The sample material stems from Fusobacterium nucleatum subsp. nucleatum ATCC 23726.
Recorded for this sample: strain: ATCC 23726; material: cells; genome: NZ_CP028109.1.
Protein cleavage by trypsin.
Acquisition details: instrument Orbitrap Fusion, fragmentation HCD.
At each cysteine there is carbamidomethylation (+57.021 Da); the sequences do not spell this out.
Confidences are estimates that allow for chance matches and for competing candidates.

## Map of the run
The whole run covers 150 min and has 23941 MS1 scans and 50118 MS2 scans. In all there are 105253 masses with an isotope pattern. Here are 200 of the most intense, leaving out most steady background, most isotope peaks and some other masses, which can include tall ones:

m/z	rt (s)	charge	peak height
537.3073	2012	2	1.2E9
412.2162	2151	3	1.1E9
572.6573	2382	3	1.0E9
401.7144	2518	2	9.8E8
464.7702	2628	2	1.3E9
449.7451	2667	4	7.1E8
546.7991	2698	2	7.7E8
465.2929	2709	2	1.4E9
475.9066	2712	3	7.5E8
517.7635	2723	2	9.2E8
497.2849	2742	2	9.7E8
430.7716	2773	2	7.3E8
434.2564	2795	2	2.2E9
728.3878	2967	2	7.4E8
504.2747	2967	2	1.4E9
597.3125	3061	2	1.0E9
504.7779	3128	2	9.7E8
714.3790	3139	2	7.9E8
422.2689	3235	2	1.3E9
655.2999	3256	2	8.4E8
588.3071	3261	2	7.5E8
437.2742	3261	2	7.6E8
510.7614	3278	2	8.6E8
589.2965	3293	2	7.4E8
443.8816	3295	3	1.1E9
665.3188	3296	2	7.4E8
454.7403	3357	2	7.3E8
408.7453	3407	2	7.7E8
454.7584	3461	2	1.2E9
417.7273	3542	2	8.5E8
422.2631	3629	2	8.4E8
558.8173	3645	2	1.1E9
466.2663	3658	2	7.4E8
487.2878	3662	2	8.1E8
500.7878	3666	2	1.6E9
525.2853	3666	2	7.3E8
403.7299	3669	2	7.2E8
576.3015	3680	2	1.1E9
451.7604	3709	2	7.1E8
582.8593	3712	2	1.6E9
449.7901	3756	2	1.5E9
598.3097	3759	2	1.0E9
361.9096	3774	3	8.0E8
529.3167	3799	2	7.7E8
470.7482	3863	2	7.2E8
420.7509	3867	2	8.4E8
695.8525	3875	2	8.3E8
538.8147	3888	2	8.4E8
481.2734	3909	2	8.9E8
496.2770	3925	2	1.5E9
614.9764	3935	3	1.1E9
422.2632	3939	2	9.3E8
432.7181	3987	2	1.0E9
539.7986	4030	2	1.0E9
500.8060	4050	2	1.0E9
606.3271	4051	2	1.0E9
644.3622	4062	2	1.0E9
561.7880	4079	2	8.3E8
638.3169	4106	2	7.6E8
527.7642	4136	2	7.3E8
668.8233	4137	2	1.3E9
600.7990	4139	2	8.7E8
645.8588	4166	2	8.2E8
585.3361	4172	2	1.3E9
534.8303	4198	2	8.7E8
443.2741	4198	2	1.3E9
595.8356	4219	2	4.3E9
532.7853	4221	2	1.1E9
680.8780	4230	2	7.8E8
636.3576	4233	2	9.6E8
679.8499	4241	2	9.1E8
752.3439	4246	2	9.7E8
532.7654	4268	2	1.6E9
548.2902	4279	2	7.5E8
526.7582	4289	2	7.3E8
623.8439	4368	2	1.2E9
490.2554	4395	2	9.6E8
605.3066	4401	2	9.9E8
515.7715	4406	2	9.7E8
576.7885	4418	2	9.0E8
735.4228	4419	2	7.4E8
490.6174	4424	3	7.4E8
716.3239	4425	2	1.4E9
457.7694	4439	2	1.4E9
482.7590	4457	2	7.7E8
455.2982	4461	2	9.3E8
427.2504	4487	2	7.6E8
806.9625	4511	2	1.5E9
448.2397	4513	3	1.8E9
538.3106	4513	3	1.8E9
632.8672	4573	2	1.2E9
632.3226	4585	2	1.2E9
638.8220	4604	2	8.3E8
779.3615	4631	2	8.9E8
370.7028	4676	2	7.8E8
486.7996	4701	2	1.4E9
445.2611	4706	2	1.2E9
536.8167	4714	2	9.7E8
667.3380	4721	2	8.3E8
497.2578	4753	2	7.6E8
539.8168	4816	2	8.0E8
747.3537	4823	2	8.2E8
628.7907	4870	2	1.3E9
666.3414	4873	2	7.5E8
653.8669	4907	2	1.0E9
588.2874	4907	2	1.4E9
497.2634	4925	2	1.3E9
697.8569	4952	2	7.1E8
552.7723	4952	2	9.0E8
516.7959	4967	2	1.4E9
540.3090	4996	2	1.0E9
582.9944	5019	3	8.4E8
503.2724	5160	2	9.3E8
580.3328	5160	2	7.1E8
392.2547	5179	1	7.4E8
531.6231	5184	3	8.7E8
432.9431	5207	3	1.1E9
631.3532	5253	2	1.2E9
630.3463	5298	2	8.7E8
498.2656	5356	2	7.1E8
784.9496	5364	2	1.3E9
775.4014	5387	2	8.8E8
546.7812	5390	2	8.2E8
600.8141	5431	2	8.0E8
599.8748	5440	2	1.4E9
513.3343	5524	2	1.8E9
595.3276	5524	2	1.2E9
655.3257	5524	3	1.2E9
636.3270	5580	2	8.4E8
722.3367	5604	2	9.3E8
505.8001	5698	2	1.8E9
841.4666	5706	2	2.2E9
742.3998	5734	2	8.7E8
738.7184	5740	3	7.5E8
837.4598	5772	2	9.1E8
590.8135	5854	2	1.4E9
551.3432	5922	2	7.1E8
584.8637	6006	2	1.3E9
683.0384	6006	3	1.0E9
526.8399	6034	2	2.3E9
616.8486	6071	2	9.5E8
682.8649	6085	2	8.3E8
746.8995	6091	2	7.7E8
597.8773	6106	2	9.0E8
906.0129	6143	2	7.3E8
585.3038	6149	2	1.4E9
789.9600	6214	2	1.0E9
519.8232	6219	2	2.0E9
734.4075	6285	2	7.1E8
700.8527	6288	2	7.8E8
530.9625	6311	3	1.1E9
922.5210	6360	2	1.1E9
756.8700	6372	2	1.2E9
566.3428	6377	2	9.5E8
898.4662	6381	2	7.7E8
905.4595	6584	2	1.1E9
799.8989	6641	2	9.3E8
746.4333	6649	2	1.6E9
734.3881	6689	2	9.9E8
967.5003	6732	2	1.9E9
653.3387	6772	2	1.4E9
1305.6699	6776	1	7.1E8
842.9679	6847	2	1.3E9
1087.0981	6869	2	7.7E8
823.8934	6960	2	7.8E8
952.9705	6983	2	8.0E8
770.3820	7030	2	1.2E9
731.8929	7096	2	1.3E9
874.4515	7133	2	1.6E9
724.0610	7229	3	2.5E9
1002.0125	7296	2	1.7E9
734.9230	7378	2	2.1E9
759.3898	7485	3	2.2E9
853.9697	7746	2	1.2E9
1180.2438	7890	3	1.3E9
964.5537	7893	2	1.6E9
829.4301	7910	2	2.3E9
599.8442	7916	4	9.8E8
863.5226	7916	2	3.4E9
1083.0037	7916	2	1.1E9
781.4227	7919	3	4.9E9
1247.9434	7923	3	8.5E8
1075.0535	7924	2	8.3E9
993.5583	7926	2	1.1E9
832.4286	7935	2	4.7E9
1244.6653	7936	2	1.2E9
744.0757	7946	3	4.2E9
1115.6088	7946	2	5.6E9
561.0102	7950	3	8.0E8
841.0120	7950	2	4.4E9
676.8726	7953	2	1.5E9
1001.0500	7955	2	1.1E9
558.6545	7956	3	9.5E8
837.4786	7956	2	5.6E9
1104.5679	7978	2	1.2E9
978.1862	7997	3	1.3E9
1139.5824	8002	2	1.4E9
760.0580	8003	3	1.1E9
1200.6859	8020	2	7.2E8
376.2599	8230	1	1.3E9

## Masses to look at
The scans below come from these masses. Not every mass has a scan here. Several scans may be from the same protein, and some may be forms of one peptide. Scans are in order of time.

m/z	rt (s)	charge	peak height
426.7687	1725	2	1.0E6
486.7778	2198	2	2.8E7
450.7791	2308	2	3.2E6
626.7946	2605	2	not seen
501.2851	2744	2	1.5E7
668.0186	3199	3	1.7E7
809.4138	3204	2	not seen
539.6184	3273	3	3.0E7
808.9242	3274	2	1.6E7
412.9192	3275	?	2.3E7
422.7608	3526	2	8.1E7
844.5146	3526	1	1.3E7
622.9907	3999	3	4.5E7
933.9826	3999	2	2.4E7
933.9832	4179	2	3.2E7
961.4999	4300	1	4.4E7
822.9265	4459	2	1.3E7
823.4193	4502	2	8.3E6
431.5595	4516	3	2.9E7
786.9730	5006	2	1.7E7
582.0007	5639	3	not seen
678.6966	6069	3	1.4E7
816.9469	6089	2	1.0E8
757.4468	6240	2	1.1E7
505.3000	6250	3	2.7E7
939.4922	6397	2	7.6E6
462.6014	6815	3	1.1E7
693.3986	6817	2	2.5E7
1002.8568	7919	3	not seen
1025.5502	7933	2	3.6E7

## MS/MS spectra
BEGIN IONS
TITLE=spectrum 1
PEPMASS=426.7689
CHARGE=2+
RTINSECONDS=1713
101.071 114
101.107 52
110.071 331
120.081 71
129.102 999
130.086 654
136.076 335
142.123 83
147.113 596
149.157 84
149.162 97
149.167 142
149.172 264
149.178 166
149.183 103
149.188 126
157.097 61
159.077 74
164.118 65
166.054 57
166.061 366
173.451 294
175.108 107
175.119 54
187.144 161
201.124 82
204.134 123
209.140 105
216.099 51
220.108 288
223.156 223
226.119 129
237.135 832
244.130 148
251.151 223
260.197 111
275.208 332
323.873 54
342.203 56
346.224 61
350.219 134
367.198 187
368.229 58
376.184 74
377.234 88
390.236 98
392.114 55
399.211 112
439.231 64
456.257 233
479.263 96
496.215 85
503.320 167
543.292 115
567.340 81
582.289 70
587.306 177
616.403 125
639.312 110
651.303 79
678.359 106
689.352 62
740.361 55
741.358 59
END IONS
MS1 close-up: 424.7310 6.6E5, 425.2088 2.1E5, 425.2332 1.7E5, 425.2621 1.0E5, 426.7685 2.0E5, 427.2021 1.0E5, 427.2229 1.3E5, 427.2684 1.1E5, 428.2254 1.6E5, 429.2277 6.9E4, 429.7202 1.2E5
Labelled peaks:
101.107  imm K
110.071  imm H
129.102  y1-H2O
130.086  y1-NH3
147.113  y1
209.140  a2
237.135  b2
275.208  y2
342.203  internal ILD
350.219  b3
368.229  y6-H2O 2+
377.234  y6 2+
390.236  y3
479.263  internal HILD
503.320  y4
616.403  y5
Candidate sequences:
1. VHILDKK | confident

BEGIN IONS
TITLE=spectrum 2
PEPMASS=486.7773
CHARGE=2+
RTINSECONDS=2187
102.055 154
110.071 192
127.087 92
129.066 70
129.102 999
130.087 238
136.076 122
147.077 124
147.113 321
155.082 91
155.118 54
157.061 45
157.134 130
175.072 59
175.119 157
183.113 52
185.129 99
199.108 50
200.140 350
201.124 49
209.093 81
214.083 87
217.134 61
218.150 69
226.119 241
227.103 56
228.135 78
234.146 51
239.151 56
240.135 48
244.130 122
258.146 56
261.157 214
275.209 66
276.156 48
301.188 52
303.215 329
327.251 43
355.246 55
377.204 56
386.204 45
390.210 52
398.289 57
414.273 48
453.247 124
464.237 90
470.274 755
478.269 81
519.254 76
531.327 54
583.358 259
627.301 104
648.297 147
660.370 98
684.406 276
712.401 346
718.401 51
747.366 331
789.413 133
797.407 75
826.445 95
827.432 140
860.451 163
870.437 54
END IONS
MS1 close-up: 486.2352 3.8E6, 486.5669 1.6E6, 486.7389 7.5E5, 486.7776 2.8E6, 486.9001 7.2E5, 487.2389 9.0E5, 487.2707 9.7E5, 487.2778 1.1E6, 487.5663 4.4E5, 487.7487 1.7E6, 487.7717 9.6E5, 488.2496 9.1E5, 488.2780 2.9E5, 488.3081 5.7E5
Labelled peaks:
102.055  imm E
129.102  y1-H2O
130.087  y1-NH3
147.113  y1
239.151  b2-NH3
244.130  y2-NH3
261.157  y2
327.251  a3
355.246  b3
453.247  b4-NH3
470.274  b4
478.269  prec-NH3 2+
583.358  b5
684.406  a6
712.401  b6
826.445  b7
Candidate sequences:
1. RVVDLENK | confident
Likely also present: IAEELDKR/2 at m/z 487.27, with y1 175.119, b2 185.129, y2 303.215, y4 531.327, y5 660.370, y6 789.413, y7 860.451

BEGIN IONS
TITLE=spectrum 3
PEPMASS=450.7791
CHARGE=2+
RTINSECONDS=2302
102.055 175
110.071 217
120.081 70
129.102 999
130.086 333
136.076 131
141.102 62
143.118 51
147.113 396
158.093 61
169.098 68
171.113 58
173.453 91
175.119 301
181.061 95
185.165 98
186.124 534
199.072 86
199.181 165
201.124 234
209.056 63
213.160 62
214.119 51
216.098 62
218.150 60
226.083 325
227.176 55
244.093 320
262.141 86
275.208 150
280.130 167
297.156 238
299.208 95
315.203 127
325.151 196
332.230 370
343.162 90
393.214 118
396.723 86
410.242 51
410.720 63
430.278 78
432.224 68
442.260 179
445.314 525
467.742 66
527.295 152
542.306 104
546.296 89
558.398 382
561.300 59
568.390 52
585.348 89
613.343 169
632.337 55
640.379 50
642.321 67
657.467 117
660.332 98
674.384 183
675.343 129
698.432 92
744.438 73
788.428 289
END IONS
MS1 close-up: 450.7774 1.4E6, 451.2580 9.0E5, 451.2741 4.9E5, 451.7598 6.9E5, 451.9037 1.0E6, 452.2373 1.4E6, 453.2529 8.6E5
Labelled peaks:
102.055  a1
129.102  y1-H2O
130.086  y1-NH3
147.113  y1
216.098  a2
226.083  b2-H2O
244.093  b2
275.208  y2
299.208  internal LGK
315.203  y3-NH3
325.151  b3-H2O
332.230  y3
343.162  b3
445.314  y4
558.398  y5
657.467  y6
Candidate sequences:
1. ENVILGKK | confident

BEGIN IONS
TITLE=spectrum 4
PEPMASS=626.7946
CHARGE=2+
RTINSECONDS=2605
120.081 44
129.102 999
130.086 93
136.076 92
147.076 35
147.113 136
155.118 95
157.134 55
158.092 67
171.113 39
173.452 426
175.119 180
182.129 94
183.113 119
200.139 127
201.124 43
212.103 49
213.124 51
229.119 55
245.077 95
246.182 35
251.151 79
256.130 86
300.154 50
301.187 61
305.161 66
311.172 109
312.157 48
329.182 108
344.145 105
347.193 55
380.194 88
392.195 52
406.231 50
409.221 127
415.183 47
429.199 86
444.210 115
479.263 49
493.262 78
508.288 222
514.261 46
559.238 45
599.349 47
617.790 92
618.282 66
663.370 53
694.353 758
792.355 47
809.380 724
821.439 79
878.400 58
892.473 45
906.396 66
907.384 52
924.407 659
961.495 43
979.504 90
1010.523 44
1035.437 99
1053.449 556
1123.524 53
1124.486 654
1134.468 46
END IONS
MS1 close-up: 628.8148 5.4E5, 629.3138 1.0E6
Labelled peaks:
120.081  imm F
158.092  y1-NH3
175.119  y1
182.129  b2-H2O
183.113  b2-NH3
200.139  b2
201.124  internal EV-CO
229.119  internal EV
245.077  internal EN[+0.9840]
301.187  a3
305.161  y2-NH3
311.172  b3-H2O
312.157  b3-NH3
329.182  b3
392.195  y3-NH3
409.221  y3
444.210  b4
508.288  y4
559.238  b5
617.790  prec-H2O 2+
618.282  prec-NH3 2+
694.353  y6
792.355  y7-NH3
809.380  y7
906.396  y8-H2O
907.384  y8-NH3
924.407  y8
1035.437  y9-H2O
1053.449  y9
1124.486  y10
Candidate sequences:
1. KAEN[+0.9840]DGEVSFR | confident

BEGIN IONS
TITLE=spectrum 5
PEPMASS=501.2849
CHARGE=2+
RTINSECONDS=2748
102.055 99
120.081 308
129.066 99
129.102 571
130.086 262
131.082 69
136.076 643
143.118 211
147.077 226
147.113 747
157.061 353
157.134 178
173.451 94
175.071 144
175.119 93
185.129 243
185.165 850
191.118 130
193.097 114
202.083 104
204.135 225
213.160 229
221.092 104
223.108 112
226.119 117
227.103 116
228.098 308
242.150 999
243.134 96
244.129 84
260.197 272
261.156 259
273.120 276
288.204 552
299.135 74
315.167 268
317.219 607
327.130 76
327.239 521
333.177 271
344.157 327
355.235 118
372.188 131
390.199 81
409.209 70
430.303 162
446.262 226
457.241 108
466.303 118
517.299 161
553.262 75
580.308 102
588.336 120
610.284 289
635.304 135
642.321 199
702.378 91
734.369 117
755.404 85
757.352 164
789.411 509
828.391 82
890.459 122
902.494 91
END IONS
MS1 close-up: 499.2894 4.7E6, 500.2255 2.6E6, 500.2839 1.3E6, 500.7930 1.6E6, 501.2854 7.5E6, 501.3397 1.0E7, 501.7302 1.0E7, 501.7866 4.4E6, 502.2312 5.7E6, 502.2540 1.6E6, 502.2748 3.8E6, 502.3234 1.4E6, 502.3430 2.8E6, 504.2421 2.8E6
Labelled peaks:
102.055  imm E
129.102  y1-H2O
130.086  y1-NH3
147.113  y1
185.165  a2
204.135  y2
213.160  b2
273.120  internal SNA
315.167  y3-H2O
333.177  y3
344.157  internal SNAA
446.262  y4
517.299  y5
588.336  y6
702.378  y7
789.411  y8
902.494  y9
Candidate sequences:
1. VLSNAAIEGK | confident
Likely also present: SSAFGYENK/2 at m/z 501.73, with b2 175.071, y2 261.156, y3 390.199, y4 553.262, y5 610.284, y6 757.352, y7 828.391

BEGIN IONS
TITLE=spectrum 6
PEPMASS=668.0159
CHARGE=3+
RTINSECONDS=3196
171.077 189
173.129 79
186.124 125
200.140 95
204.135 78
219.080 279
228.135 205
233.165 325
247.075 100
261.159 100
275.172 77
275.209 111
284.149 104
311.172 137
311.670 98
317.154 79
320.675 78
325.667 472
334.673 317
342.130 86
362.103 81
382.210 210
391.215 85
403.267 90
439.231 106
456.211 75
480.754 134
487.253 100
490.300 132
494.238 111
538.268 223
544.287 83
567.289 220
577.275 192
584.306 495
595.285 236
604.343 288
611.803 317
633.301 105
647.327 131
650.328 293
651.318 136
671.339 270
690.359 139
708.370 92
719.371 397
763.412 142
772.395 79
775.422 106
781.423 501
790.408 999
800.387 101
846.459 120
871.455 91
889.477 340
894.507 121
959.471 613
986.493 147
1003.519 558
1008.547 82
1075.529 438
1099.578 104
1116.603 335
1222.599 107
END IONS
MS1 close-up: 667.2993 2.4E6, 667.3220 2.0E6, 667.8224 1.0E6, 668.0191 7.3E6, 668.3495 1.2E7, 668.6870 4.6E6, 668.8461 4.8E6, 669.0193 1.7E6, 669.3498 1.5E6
Labelled peaks: none
Candidate sequences: no confident match

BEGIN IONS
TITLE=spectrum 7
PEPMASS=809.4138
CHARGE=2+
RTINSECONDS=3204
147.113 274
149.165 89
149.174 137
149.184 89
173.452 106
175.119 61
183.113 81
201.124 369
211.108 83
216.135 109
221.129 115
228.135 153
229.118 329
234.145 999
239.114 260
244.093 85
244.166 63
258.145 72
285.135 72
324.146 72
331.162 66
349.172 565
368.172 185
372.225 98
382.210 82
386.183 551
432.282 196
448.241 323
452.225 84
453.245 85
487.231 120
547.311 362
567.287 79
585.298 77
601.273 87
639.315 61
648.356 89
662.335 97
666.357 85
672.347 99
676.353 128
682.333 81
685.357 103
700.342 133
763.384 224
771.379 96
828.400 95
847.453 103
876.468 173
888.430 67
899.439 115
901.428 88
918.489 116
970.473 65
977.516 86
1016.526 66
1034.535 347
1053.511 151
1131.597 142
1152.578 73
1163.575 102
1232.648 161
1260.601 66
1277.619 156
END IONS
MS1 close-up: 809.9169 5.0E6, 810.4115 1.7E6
Labelled peaks:
147.113  y1
183.113  internal TV-H2O
201.124  internal TV
216.135  y2-H2O
221.129  a2
228.135  internal GVA
234.145  y2
239.114  internal HT
285.135  internal FH
331.162  y3-H2O
349.172  y3
368.172  b3-H2O
386.183  b3
448.241  y4
487.231  b4
547.311  y5
601.273  b6
648.356  y6
672.347  a7
676.353  y15-H2O 2+
682.333  b7-H2O
685.357  y15 2+
700.342  b7
771.379  b8
828.400  b9
847.453  y9
899.439  b10
918.489  y10
970.473  b11
1053.511  b12-H2O
1131.597  y13
1152.578  b13-H2O
1232.648  y14
Candidate sequences:
1. TFHTGGVAGAATVVN[+0.9840]SK | confident

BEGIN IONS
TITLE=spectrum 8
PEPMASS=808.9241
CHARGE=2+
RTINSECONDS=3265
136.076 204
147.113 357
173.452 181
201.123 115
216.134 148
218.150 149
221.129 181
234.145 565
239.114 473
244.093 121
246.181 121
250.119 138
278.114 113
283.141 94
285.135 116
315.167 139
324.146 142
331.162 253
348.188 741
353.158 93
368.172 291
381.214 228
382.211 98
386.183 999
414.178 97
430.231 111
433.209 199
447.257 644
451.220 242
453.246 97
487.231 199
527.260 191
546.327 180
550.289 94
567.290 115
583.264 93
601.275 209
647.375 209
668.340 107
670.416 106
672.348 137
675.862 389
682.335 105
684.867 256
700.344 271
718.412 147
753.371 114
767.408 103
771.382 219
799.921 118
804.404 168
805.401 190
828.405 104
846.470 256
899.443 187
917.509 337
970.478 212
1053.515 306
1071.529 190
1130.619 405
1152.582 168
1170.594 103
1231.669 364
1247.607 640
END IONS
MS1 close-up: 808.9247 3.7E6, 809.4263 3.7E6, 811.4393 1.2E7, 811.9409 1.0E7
Compared with scan 7, the neutral mass is about 0.98 Da lighter. The peaks in common include scan 7's b6, b7, b8, b9, b10, b11, y1 and y2. Moved by the same mass: scan 7's y3 to 348.188, y4 to 447.257, y5 to 546.327, y6 to 647.375, y9 to 846.470.
Labelled peaks:
147.113  y1
201.123  internal TV
216.134  y2-H2O
221.129  a2
234.145  y2
239.114  internal HT
285.135  internal FH
315.167  internal TGGV
331.162  y3-NH3
348.188  y3
353.158  internal HTGG
368.172  b3-H2O
386.183  b3
430.231  y4-NH3
447.257  y4
487.231  b4
527.260  b12-H2O 2+
546.327  y5
583.264  b6-H2O
601.275  b6
647.375  y6
672.348  a7
675.862  y15-H2O 2+
682.335  b7-H2O
684.867  y15 2+
700.344  b7
718.412  y7
753.371  b8-H2O
771.382  b8
799.921  prec-H2O 2+
828.405  b9
846.470  y9
899.443  b10
917.509  y10
970.478  b11
1053.515  b12-H2O
1071.529  b12
1130.619  y13
1152.582  b13-H2O
1170.594  b13
1231.669  y14
Candidate sequences:
1. TFHTGGVAGAATVVNSK | confident

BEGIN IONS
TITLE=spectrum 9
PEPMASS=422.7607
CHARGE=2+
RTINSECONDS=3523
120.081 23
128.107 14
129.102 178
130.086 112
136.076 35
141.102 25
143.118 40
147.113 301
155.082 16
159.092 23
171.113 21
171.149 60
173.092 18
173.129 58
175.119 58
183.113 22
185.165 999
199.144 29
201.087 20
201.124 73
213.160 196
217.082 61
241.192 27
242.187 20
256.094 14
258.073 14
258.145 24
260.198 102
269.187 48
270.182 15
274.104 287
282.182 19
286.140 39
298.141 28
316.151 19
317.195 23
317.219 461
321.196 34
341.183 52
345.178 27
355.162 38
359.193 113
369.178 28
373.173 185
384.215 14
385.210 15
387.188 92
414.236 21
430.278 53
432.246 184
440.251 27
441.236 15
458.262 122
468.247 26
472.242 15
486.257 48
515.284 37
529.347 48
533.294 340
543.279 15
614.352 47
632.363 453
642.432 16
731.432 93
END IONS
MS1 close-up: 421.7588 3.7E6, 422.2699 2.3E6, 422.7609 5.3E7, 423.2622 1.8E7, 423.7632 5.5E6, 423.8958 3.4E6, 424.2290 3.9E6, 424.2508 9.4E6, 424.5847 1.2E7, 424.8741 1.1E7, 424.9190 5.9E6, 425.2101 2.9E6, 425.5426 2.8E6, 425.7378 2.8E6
Labelled peaks:
129.102  y1-H2O
130.086  y1-NH3
143.118  internal GL-CO
147.113  y1
171.113  internal GL
171.149  internal VV-CO
173.129  internal VT-CO
183.113  internal VT-H2O
185.165  a2
199.144  internal VV
201.124  internal VT
213.160  b2
217.082  internal TD
242.187  y2-H2O
256.094  internal TDG-H2O
258.145  y5-H2O 2+
260.198  y2
274.104  internal TDG
286.140  internal DGL
298.141  internal VTD-H2O
316.151  internal VTD
317.219  y3
373.173  internal VTDG
387.188  internal TDGL
414.236  y4-H2O
432.246  y4
515.284  y5-H2O
533.294  y5
614.352  y6-H2O
632.363  y6
731.432  y7
Candidate sequences:
1. LVVTDGLK | confident

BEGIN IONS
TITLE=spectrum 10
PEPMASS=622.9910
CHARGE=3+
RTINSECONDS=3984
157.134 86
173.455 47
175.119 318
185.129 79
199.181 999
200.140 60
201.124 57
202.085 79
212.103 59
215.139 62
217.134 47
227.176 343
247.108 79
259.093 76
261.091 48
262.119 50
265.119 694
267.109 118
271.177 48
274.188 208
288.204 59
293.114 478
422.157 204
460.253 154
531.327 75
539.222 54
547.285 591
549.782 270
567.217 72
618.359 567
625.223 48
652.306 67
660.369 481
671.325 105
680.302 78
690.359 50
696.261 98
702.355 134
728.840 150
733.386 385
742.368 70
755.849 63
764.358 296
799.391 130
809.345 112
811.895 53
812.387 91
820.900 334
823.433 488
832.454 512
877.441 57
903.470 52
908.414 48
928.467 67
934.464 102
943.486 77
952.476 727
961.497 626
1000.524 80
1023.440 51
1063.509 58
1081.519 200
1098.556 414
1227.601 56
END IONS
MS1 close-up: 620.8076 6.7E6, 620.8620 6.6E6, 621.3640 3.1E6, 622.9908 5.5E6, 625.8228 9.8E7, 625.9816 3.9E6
Labelled peaks:
157.134  internal IA-CO
175.119  y1
185.129  internal IA
199.181  a2
227.176  b2
267.109  internal EH
271.177  y2-NH3
288.204  y2
531.327  y5
549.782  y10 2+
618.359  y6
671.325  y12 2+
728.840  y13 2+
733.386  y7
755.849  y14-NH3 2+
764.358  y14 2+
811.895  y15-H2O 2+
812.387  y15-NH3 2+
820.900  y15 2+
832.454  y8
877.441  y16 2+
943.486  y9-H2O
961.497  y9
1098.556  y10
1227.601  y11
Candidate sequences:
1. IIIADNEHEVDSGSVIR | confident
Likely also present: YEEYLSGEVR/2 at m/z 622.79, with y2 274.188, b2 293.114, b3 422.157, y4 460.253, y5 547.285, y6 660.369, y7 823.433, y8 952.476, y9 1081.519

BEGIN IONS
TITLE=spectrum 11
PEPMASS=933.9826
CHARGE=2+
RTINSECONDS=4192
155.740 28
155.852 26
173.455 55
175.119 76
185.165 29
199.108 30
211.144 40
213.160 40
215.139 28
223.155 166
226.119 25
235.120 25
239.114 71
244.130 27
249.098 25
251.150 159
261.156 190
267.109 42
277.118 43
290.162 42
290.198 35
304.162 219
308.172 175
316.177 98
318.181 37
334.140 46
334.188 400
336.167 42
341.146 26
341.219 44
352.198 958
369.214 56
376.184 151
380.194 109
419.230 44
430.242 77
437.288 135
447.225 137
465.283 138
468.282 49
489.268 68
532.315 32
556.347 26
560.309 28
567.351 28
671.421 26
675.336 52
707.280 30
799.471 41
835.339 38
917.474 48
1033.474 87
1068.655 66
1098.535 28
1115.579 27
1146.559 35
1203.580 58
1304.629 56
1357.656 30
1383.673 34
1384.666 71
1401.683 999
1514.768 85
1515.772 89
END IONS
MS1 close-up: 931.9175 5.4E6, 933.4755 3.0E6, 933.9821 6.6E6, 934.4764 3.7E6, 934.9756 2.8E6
Labelled peaks:
175.119  y1
185.165  internal IV-CO
199.108  internal PT
211.144  internal LP
213.160  internal IV
215.139  b2
223.155  internal HL-CO
239.114  internal TH
251.150  internal HL
304.162  y2
334.188  b3-H2O
352.198  b3
369.214  internal LPTG
437.288  a4
465.283  b4
468.282  internal PTGIV
567.351  internal PTGIVV
707.280  y5
835.339  y6
1033.474  y8
1146.559  y9
1203.580  y10
1304.629  y11
1383.673  y12-H2O
1384.666  y12-NH3
1401.683  y12
1514.768  y13
1515.772  y13 isotope
Candidate sequences:
1. ITHLPTGIVVQCQDER as its M+1 isotope | fairly confident

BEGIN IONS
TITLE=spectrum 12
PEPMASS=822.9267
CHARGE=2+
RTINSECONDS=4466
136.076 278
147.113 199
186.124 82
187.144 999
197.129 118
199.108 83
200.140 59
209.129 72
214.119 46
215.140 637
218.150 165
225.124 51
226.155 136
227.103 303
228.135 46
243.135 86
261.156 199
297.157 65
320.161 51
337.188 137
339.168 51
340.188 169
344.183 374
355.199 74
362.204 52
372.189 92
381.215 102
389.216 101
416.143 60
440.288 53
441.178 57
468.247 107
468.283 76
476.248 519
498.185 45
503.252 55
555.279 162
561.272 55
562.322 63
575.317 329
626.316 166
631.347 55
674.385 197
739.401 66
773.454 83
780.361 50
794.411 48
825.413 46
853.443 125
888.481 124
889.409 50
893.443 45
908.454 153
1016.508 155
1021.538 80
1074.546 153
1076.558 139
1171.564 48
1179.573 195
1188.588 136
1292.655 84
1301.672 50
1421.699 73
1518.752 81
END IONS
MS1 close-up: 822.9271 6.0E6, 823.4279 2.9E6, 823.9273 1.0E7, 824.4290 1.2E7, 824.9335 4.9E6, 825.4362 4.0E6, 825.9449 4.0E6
Labelled peaks:
147.113  y1
186.124  y2-H2O
187.144  a2
197.129  b2-H2O
200.140  internal IN-CO
215.140  b2
225.124  internal IE-H2O
228.135  internal IN
243.135  internal IE
261.156  y3
344.183  b3
372.189  y4-NH3
389.216  y4
416.143  internal NGED
476.248  y5
575.317  y6
674.385  y7
773.454  y8
888.481  y9
1074.546  y11
1171.564  y12-NH3
1188.588  y12
1301.672  y13
Candidate sequences:
1. TIEINGEDVVVSQGGK | confident
Likely also present: KPEIYYNIASSYAK/2 at m/z 823.93, with y2 218.150, b2 226.155, b3 355.199, y3 381.215, y4 468.247, b4 468.283, y5 555.279, y6 626.316, b5 631.347, y7 739.401, b6 794.411, y8 853.443, b7 908.454, y9 1016.508, b8 1021.538, y10 1179.573, y11 1292.655, y12 1421.699, y13 1518.752

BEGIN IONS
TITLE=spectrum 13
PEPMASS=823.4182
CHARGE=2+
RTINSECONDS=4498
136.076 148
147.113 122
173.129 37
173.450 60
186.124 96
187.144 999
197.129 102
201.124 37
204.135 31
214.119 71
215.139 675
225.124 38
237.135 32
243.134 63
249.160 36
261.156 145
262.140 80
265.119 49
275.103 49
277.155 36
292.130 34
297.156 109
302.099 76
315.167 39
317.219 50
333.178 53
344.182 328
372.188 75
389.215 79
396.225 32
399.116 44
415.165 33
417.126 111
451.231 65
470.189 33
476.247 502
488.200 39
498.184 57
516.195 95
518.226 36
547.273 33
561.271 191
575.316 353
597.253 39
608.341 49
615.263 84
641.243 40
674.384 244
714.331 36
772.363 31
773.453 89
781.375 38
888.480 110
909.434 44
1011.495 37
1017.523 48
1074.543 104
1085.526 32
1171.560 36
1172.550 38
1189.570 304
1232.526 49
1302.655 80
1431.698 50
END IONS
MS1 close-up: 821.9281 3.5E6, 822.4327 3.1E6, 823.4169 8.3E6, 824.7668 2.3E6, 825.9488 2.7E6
Labelled peaks:
147.113  y1
186.124  y2-H2O
187.144  a2
197.129  b2-H2O
204.135  y2
215.139  b2
225.124  internal IE-H2O
243.134  internal IE
261.156  y3
297.156  internal VSQ-H2O
302.099  internal DGE
315.167  internal VSQ
344.182  b3
372.188  y4-NH3
389.215  y4
417.126  internal DGED
476.247  y5
575.316  y6
674.384  y7
773.453  y8
888.480  y9
1017.523  y10
1074.543  y11
1171.560  y12-H2O
1172.550  y12-NH3
1189.570  y12
1302.655  y13
1431.698  y14
Candidate sequences:
1. TIEIDGEDVVVSQGGK | confident
Likely also present: EYGVSVHVVDPMADK/2 at m/z 823.40, with y2 262.140, y3 333.178, y5 561.271, b7 772.363, y9 1011.495, b10 1085.526

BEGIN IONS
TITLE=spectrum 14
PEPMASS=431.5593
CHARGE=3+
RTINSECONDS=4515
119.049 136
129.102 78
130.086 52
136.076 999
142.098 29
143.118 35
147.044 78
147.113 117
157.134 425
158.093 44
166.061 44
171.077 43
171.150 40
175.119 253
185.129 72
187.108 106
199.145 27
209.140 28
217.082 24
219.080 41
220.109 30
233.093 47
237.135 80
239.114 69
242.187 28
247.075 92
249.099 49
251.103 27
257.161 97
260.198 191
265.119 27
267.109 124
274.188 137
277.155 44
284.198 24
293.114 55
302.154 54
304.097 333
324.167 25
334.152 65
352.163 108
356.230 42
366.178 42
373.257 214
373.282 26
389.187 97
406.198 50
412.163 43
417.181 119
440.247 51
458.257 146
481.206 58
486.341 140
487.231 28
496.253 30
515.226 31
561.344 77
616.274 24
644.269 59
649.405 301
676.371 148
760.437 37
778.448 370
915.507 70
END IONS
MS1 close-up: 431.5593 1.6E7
Labelled peaks:
136.076  imm Y
158.093  y1-NH3
171.150  internal VV-CO
175.119  y1
199.145  internal VV
209.140  internal VH-CO
237.135  internal VH
239.114  internal HE-CO
249.099  internal HE-H2O
251.103  a2
257.161  y2-NH3
265.119  internal EY-CO
267.109  internal HE
274.188  y2
277.155  internal YL
293.114  internal EY
352.163  internal DVH
356.230  y3-NH3
366.178  internal VHE
373.257  y3
406.198  internal EYL
458.257  y7 2+
481.206  internal DVHE
486.341  y4
487.231  a4
515.226  b4
616.274  a5
644.269  b5
649.405  y5
760.437  y6-H2O
778.448  y6
915.507  y7
Candidate sequences:
1. YDVHEYLVVR | confident

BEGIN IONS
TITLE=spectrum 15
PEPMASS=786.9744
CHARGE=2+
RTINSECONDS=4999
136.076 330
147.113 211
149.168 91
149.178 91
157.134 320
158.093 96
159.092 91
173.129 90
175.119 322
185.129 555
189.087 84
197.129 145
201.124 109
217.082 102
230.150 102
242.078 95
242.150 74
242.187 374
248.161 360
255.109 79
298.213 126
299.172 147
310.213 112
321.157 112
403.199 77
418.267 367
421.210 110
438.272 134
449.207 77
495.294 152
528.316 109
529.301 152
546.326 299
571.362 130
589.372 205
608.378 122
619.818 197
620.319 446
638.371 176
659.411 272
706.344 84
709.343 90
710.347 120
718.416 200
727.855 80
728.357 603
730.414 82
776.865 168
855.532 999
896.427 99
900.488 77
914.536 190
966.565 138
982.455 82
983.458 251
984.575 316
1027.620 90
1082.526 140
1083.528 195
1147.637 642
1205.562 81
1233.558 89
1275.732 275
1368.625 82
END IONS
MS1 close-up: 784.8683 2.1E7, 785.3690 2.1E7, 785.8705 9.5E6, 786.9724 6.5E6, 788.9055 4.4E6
Labelled peaks:
136.076  imm Y
147.113  y1
157.134  a2
185.129  b2
197.129  internal PV
230.150  y2-H2O
242.150  internal IQ
242.187  internal IK
248.161  y2
298.213  b3
299.172  internal IQG
310.213  internal PVI
403.199  internal KYE-H2O
418.267  y4
421.210  internal KYE
438.272  internal PVIQ
495.294  internal PVIQG
528.316  y5-H2O
529.301  y5-NH3
546.326  y5
571.362  b5-H2O
589.372  b5
608.378  internal PVIQGI
638.371  y11 2+
659.411  y6
718.416  b6
855.532  y8
914.536  b8
966.565  y9-H2O
984.575  y9
1027.620  b9
1147.637  y10
1275.732  y11
Candidate sequences:
1. ALIKYEPVIQGITK | confident

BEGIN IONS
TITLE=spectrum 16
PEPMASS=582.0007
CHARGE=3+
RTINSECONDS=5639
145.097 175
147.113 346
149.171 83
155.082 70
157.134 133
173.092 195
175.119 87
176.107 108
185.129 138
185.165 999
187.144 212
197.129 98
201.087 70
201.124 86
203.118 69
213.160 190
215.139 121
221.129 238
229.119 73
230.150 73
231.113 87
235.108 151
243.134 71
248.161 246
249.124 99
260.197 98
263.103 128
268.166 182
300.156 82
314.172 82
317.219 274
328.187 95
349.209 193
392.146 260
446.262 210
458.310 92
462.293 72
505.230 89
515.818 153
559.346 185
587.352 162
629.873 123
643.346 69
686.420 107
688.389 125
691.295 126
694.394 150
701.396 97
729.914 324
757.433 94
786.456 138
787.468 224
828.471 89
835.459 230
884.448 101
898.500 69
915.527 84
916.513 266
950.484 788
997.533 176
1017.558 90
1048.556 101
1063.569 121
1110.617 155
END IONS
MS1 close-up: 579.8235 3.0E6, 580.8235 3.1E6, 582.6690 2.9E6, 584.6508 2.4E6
Labelled peaks:
145.097  a2
147.113  y1
155.082  b2-H2O
173.092  b2
230.150  y2-H2O
248.161  y2
268.166  b3-H2O
314.172  internal LAE
349.209  y3
462.293  y4
515.818  y9 2+
629.873  y11 2+
694.394  y12 2+
729.914  y13 2+
786.456  y14 2+
828.471  y15-NH3 2+
Candidate sequences:
1. ATLAEIDGRIEILTTK | confident

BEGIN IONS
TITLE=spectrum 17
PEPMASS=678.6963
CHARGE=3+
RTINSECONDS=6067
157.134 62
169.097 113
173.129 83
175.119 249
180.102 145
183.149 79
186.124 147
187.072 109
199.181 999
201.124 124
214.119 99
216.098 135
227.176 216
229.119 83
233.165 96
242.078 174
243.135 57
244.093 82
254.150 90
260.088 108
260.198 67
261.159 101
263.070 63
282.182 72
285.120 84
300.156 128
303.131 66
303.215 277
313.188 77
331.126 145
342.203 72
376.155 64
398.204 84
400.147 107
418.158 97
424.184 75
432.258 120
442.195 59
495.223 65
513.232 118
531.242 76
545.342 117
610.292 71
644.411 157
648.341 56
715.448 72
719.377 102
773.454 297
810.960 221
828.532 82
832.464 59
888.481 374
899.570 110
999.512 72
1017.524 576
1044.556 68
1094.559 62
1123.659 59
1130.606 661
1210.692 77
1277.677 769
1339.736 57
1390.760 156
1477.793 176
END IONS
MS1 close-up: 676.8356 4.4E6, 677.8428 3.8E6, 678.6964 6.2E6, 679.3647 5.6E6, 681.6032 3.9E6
Labelled peaks:
173.129  internal SL-CO
175.119  y1
199.181  a2
201.124  internal SL
216.098  internal SGA
227.176  b2
229.119  internal ID
233.165  internal LF-CO
242.078  internal DSG-H2O
243.135  internal LE
260.088  internal DSG
261.159  internal LF
303.131  internal SGAS
303.215  y2
331.126  internal DSGA
342.203  b3
432.258  y3
545.342  y4
644.411  y5
773.454  y6
888.481  y7
999.512  y8-H2O
1017.524  y8
1130.606  y9
1277.677  y10
1390.760  y11
1477.793  y12
Candidate sequences:
1. IIDSGASLFLEDEVIEKR | confident

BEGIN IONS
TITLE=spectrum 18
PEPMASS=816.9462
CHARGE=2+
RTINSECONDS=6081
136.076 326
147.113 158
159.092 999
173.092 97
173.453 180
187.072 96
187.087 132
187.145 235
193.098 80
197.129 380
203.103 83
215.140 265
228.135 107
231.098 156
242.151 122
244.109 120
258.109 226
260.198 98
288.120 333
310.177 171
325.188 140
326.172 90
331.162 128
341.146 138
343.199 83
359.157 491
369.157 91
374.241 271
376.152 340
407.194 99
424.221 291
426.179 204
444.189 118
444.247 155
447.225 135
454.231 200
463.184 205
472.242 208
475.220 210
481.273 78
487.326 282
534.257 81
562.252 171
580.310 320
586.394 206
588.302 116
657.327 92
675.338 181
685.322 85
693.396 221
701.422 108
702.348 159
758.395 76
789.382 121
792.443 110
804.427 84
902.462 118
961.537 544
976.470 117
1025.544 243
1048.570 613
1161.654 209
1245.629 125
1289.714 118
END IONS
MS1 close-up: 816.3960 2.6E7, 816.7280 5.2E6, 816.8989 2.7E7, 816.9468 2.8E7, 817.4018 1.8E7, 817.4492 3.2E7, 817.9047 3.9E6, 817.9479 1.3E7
Labelled peaks:
136.076  imm Y
147.113  y1
187.145  a2
197.129  b2-H2O
215.140  b2
242.151  internal GAI
258.109  internal EGA
260.198  y2
288.120  internal TEG
326.172  b3-H2O
359.157  internal TEGA
374.241  y3
376.152  internal PYD
444.247  a5
454.231  b5-H2O
463.184  internal SPYD
472.242  b5
475.220  internal PYDV
481.273  y8 2+
487.326  y4
586.394  y5
588.302  internal PYDVL
701.422  y6
702.348  internal PYDVLN
961.537  y8
1048.570  y9
1161.654  y10
1289.714  y12
Candidate sequences:
1. ITEGAISPYDVLNIK | confident

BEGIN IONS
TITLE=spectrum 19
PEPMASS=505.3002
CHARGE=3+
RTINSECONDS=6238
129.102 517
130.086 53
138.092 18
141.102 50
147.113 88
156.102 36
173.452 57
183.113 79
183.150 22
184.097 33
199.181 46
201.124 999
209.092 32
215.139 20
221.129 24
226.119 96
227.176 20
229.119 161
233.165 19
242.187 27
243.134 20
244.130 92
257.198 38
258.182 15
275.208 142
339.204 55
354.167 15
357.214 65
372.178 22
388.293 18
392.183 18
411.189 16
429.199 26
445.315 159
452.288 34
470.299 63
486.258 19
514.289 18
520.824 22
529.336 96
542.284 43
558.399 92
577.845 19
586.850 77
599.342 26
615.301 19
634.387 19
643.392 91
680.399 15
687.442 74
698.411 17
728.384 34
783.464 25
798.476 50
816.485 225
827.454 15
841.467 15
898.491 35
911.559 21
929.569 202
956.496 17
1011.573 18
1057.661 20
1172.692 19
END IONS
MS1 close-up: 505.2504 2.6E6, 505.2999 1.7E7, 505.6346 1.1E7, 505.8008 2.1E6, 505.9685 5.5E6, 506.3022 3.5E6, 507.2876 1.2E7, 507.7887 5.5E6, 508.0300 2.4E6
Labelled peaks:
129.102  y1-H2O
130.086  y1-NH3
147.113  y1
199.181  internal LL-CO
201.124  a2
215.139  internal IE-CO
227.176  internal LL
229.119  b2
242.187  internal KI
243.134  internal IE
244.130  internal DK
257.198  y2-H2O
258.182  y2-NH3
275.208  y2
354.167  internal IEE-H2O
357.214  internal LDK
372.178  internal IEE
388.293  y3
429.199  internal EELG
445.315  y4
470.299  internal LLDK
486.258  internal DKIE
520.824  y9-NH3 2+
529.336  y9 2+
558.399  y5
577.845  y10-H2O 2+
586.850  y10 2+
634.387  y11-H2O 2+
643.392  y11 2+
680.399  b6-H2O
687.442  y6
698.411  b6
798.476  y7-H2O
816.485  y7
827.454  b7
911.559  y8-H2O
929.569  y8
956.496  b8
1057.661  y9
1172.692  y10
Candidate sequences:
1. DLLDKIEELGIKK | confident

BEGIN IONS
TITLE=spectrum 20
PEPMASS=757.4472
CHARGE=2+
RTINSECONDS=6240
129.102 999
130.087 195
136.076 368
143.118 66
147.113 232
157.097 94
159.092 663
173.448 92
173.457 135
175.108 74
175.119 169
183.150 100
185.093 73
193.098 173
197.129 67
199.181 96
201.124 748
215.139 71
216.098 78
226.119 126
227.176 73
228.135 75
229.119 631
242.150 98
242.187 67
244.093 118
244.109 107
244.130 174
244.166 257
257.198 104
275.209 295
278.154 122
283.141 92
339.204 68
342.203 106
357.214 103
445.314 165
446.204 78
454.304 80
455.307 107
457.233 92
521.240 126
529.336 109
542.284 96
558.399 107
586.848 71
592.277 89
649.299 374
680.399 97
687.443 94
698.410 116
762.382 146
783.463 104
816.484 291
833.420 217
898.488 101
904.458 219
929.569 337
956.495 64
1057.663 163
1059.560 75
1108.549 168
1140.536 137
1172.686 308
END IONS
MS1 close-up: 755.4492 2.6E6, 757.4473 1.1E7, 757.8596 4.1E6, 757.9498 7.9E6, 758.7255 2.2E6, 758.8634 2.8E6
Same neutral mass as scan 19, at another charge and at about the same time. The peaks in common include that scan's y5, y6, y7, y8, y9, y9 2+, y10 and y10 2+.
Labelled peaks:
129.102  y1-H2O
130.087  y1-NH3
147.113  y1
201.124  a2
229.119  b2
257.198  y2-H2O
275.209  y2
342.203  b3
357.214  internal LDK
445.314  y4
457.233  b4
529.336  y9 2+
558.399  y5
586.848  y10 2+
680.399  b6-H2O
687.443  y6
698.410  b6
816.484  y7
929.569  y8
956.495  b8
1057.663  y9
1172.686  y10
Candidate sequences:
1. DLLDKIEELGIKK | confident

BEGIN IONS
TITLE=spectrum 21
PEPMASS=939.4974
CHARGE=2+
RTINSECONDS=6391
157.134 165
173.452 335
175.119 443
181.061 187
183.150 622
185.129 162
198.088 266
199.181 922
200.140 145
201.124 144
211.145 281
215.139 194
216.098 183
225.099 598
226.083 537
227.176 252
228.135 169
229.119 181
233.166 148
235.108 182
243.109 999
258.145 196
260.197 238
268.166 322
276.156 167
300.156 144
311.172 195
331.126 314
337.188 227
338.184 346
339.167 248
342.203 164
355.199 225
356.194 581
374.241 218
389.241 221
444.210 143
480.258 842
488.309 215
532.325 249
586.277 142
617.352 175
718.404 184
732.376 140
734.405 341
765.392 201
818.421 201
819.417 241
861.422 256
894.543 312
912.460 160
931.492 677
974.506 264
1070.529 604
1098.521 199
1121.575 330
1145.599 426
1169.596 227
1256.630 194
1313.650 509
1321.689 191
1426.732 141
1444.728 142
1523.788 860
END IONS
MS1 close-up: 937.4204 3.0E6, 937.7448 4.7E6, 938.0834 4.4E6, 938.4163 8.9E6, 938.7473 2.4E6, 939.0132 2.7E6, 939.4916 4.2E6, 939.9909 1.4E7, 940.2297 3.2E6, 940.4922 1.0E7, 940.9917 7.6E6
Relative to scan 17, the neutral mass is about 156.09 Da lighter. The peaks in common include that scan's b2 and b3. Moved by the same mass: that scan's y6 to 617.352 (y5 here), y7 to 732.376 (y6 here), y8 to 861.422 (y7 here), y9 to 974.506 (y8 here), y10 to 1121.575 (y9 here).
Labelled peaks:
199.181  a2
227.176  b2
258.145  y2-H2O
276.156  y2
342.203  b3
389.241  y3
488.309  y4
617.352  y5
732.376  y6
861.422  y7
974.506  y8
1121.575  y9
1321.689  y11
Candidate sequences:
1. IIDSGASLFLEDEVIEK | fairly confident
Likely also present: QNLPLGSVGTFGIDGTFR/2 at m/z 939.99, with y1 175.119, b2 243.109, b3 356.194, y4 480.258, y7 765.392, y8 912.460, y10 1070.529, y11 1169.596, y12 1256.630, y13 1313.650, y14 1426.732, y15 1523.788

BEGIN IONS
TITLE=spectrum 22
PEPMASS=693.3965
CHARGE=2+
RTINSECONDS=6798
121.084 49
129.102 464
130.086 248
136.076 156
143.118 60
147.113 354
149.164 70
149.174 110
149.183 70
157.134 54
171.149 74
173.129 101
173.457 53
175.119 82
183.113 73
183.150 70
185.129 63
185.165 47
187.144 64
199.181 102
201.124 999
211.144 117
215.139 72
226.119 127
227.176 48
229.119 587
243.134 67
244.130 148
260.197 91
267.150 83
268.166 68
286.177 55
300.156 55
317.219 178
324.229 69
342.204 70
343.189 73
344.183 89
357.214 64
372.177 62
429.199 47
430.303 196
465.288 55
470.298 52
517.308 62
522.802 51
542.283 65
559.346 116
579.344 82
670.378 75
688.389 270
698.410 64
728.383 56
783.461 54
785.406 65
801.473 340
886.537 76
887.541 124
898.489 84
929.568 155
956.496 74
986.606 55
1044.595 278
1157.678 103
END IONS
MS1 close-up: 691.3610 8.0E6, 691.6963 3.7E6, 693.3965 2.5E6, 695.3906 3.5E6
Compared with scan 19, the neutral mass is about 128.10 Da lighter. The peaks in common include that scan's b2, b6, b8 and y1. Moved by the same mass: that scan's y3 to 260.197 (y2 here), y4 to 317.219 (y3 here), y5 to 430.303 (y4 here), y6 to 559.346 (y5 here), y7 to 688.389 (y6 here).
Labelled peaks:
129.102  y1-H2O
130.086  y1-NH3
147.113  y1
199.181  internal LL-CO
201.124  a2
215.139  internal IE-CO
227.176  internal LL
229.119  b2
243.134  internal IE
244.130  internal DK
260.197  y2
300.156  internal ELG
317.219  y3
342.204  b3
357.214  internal LDK
372.177  internal IEE
429.199  internal EELG
430.303  y4
465.288  y8 2+
470.298  internal LLDK
522.802  y9 2+
559.346  y5
579.344  y10 2+
670.378  y6-H2O
688.389  y6
698.410  b6
783.461  y7-H2O
801.473  y7
929.568  y8
956.496  b8
1044.595  y9
1157.678  y10
Candidate sequences:
1. DLLDKIEELGIK | confident

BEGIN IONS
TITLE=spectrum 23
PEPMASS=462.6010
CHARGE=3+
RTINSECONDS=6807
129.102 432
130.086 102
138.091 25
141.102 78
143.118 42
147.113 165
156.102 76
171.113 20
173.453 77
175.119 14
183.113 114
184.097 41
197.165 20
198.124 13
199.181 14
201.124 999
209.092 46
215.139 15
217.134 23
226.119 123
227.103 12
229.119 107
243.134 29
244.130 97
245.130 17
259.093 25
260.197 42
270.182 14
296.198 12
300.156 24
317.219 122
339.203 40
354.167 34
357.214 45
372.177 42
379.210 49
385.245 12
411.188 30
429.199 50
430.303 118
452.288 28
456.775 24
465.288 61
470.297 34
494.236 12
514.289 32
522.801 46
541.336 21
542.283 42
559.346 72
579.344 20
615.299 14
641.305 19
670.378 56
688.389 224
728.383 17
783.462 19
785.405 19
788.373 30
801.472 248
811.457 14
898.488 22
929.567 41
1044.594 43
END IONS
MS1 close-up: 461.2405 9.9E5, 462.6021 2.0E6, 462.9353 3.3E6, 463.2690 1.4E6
The same neutral mass as scan 22, in a different charge state and at about the same time. The peaks in common include scan 22's y5, y6, y7, y8, y8 2+, y9, y9 2+ and y10 2+.
Labelled peaks:
129.102  y1-H2O
130.086  y1-NH3
143.118  internal LG-CO
147.113  y1
171.113  internal LG
201.124  a2
215.139  internal IE-CO
229.119  b2
243.134  internal IE
244.130  internal DK
259.093  internal EE
260.197  y2
300.156  internal ELG
317.219  y3
354.167  internal IEE-H2O
357.214  internal LDK
372.177  internal IEE
429.199  internal EELG
430.303  y4
456.775  y8-NH3 2+
465.288  y8 2+
470.297  internal LLDK
514.289  y9-NH3 2+
522.801  y9 2+
541.336  y5-H2O
559.346  y5
579.344  y10 2+
670.378  y6-H2O
688.389  y6
783.462  y7-H2O
801.472  y7
929.567  y8
1044.594  y9
Candidate sequences:
1. DLLDKIEELGIK | confident

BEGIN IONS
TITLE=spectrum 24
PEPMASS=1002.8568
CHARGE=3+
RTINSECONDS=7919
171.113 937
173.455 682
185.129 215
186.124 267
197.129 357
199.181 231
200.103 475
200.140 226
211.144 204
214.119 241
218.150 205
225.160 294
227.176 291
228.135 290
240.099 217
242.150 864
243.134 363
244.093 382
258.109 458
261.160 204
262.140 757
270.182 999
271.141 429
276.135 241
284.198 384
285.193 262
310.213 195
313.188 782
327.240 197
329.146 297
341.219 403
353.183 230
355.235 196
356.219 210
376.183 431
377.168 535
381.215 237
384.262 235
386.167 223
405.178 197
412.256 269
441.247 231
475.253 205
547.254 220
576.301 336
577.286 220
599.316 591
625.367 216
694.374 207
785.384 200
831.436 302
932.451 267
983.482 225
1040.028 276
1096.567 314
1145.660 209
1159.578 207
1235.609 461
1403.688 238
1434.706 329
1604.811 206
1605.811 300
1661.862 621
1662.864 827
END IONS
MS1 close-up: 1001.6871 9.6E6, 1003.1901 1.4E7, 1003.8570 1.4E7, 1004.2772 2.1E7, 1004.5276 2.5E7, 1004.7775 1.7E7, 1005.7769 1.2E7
Labelled peaks:
171.113  b2
262.140  y2
270.182  b3
341.219  b4
376.183  y3
384.262  a5
412.256  b5
475.253  y4
576.301  y5
Candidate sequences:
1. GLVAAEQFILESVQQVYRDQGVTVNDK | fairly confident

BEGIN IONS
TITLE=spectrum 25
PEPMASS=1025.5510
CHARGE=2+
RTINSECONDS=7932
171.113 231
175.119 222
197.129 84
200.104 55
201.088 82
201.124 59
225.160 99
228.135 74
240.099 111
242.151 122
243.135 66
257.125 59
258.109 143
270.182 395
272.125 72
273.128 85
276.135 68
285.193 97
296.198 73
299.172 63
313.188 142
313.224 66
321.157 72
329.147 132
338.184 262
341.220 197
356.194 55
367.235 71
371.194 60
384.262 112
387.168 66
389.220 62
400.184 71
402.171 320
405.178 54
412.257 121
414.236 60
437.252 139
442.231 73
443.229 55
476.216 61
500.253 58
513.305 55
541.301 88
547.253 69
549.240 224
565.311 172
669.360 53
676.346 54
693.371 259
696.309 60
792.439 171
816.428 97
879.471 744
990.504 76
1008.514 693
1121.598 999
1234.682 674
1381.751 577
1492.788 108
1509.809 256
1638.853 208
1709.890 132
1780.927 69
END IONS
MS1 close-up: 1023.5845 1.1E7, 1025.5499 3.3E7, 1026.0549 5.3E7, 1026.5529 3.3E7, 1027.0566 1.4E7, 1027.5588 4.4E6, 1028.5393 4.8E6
Relative to scan 24, this peptide measures about 956.46 Da lighter. The peaks in common include scan 24's b2, b3, b4 and b5.
Labelled peaks:
171.113  b2
175.119  y1
201.088  internal AE
228.135  internal VQ
240.099  internal EQ-H2O
242.151  internal VAA
243.135  internal LE
257.125  internal QQ
258.109  internal EQ
270.182  b3
272.125  internal AAE
276.135  internal QF
313.224  a4
321.157  y2-NH3
329.147  internal AEQ
338.184  y2
341.220  b4
356.194  internal VQQ
371.194  internal VAAE
384.262  a5
387.168  internal EQF-H2O
389.220  internal QFI
400.184  internal AAEQ
405.178  internal EQF
412.257  b5
437.252  y3
443.229  internal SVQQ
476.216  internal AEQF
513.305  a6
541.301  b6
565.311  y4
669.360  b7
676.346  y5-NH3
693.371  y5
792.439  y6
816.428  b8
879.471  y7
990.504  y8-H2O
1008.514  y8
1121.598  y9
1234.682  y10
1381.751  y11
1492.788  y12-NH3
1509.809  y12
1638.853  y13
1709.890  y14
1780.927  y15
Candidate sequences:
1. GLVAAEQFILESVQQVYR | confident

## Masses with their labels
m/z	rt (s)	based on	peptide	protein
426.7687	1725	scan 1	VHILDKK	rpoC
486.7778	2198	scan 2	RVVDLENK	rpoC
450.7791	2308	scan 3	ENVILGKK	rpoC
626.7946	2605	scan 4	KAEN[+0.9840]DGEVSFR	rpoC
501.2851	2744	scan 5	VLSNAAIEGK	rpoC
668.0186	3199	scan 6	unknown	-
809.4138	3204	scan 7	TFHTGGVAGAATVVN[+0.9840]SK	rpoC
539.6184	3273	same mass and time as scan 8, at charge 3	TFHTGGVAGAATVVNSK	rpoC
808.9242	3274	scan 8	TFHTGGVAGAATVVNSK	rpoC
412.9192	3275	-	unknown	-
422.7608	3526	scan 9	LVVTDGLK	rpoC
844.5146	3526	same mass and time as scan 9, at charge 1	LVVTDGLK	rpoC
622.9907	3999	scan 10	IIIADNEHEVDSGSVIR	rpoC
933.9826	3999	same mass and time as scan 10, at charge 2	IIIADNEHEVDSGSVIR	rpoC
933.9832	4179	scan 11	ITHLPTGIVVQCQDER as its M+1 isotope	prfA
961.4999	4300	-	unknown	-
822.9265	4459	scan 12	TIEINGEDVVVSQGGK	rpoC
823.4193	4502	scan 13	TIEIDGEDVVVSQGGK	rpoC (or a close relative)
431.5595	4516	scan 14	YDVHEYLVVR	rpoC
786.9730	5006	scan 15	ALIKYEPVIQGITK	rpoC
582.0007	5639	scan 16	ATLAEIDGRIEILTTK	rpoC
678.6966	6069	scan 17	IIDSGASLFLEDEVIEKR	rpoC
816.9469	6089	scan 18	ITEGAISPYDVLNIK	rpoC
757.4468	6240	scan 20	DLLDKIEELGIKK	rpoC
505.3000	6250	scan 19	DLLDKIEELGIKK	rpoC
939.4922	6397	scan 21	IIDSGASLFLEDEVIEK	rpoC
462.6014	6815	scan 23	DLLDKIEELGIK	rpoC
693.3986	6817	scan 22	DLLDKIEELGIK	rpoC
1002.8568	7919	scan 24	GLVAAEQFILESVQQVYRDQGVTVNDK	rpoC
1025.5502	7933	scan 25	GLVAAEQFILESVQQVYR	rpoC

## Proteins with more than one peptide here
- Scans 1, 2, 3, 4, 5, 7, 8, 9, 10, 12, 13, 14, 15, 16, 17, 18, 19, 20, 21, 22, 23, 24 and 25: 20 peptides of DNA-directed RNA polymerase subunit beta' (rpoC, Q8RHI7). These scans cover residues 825-837, 892-919, 923-955, 1001-1010, 1021-1027, 1089-1104, 1133-1140, 1147-1188, 1203-1227, 1235-1248, 1268-1277 and 1286-1293 of its 1319 residues. 1 of the peptides could also come from a close relative.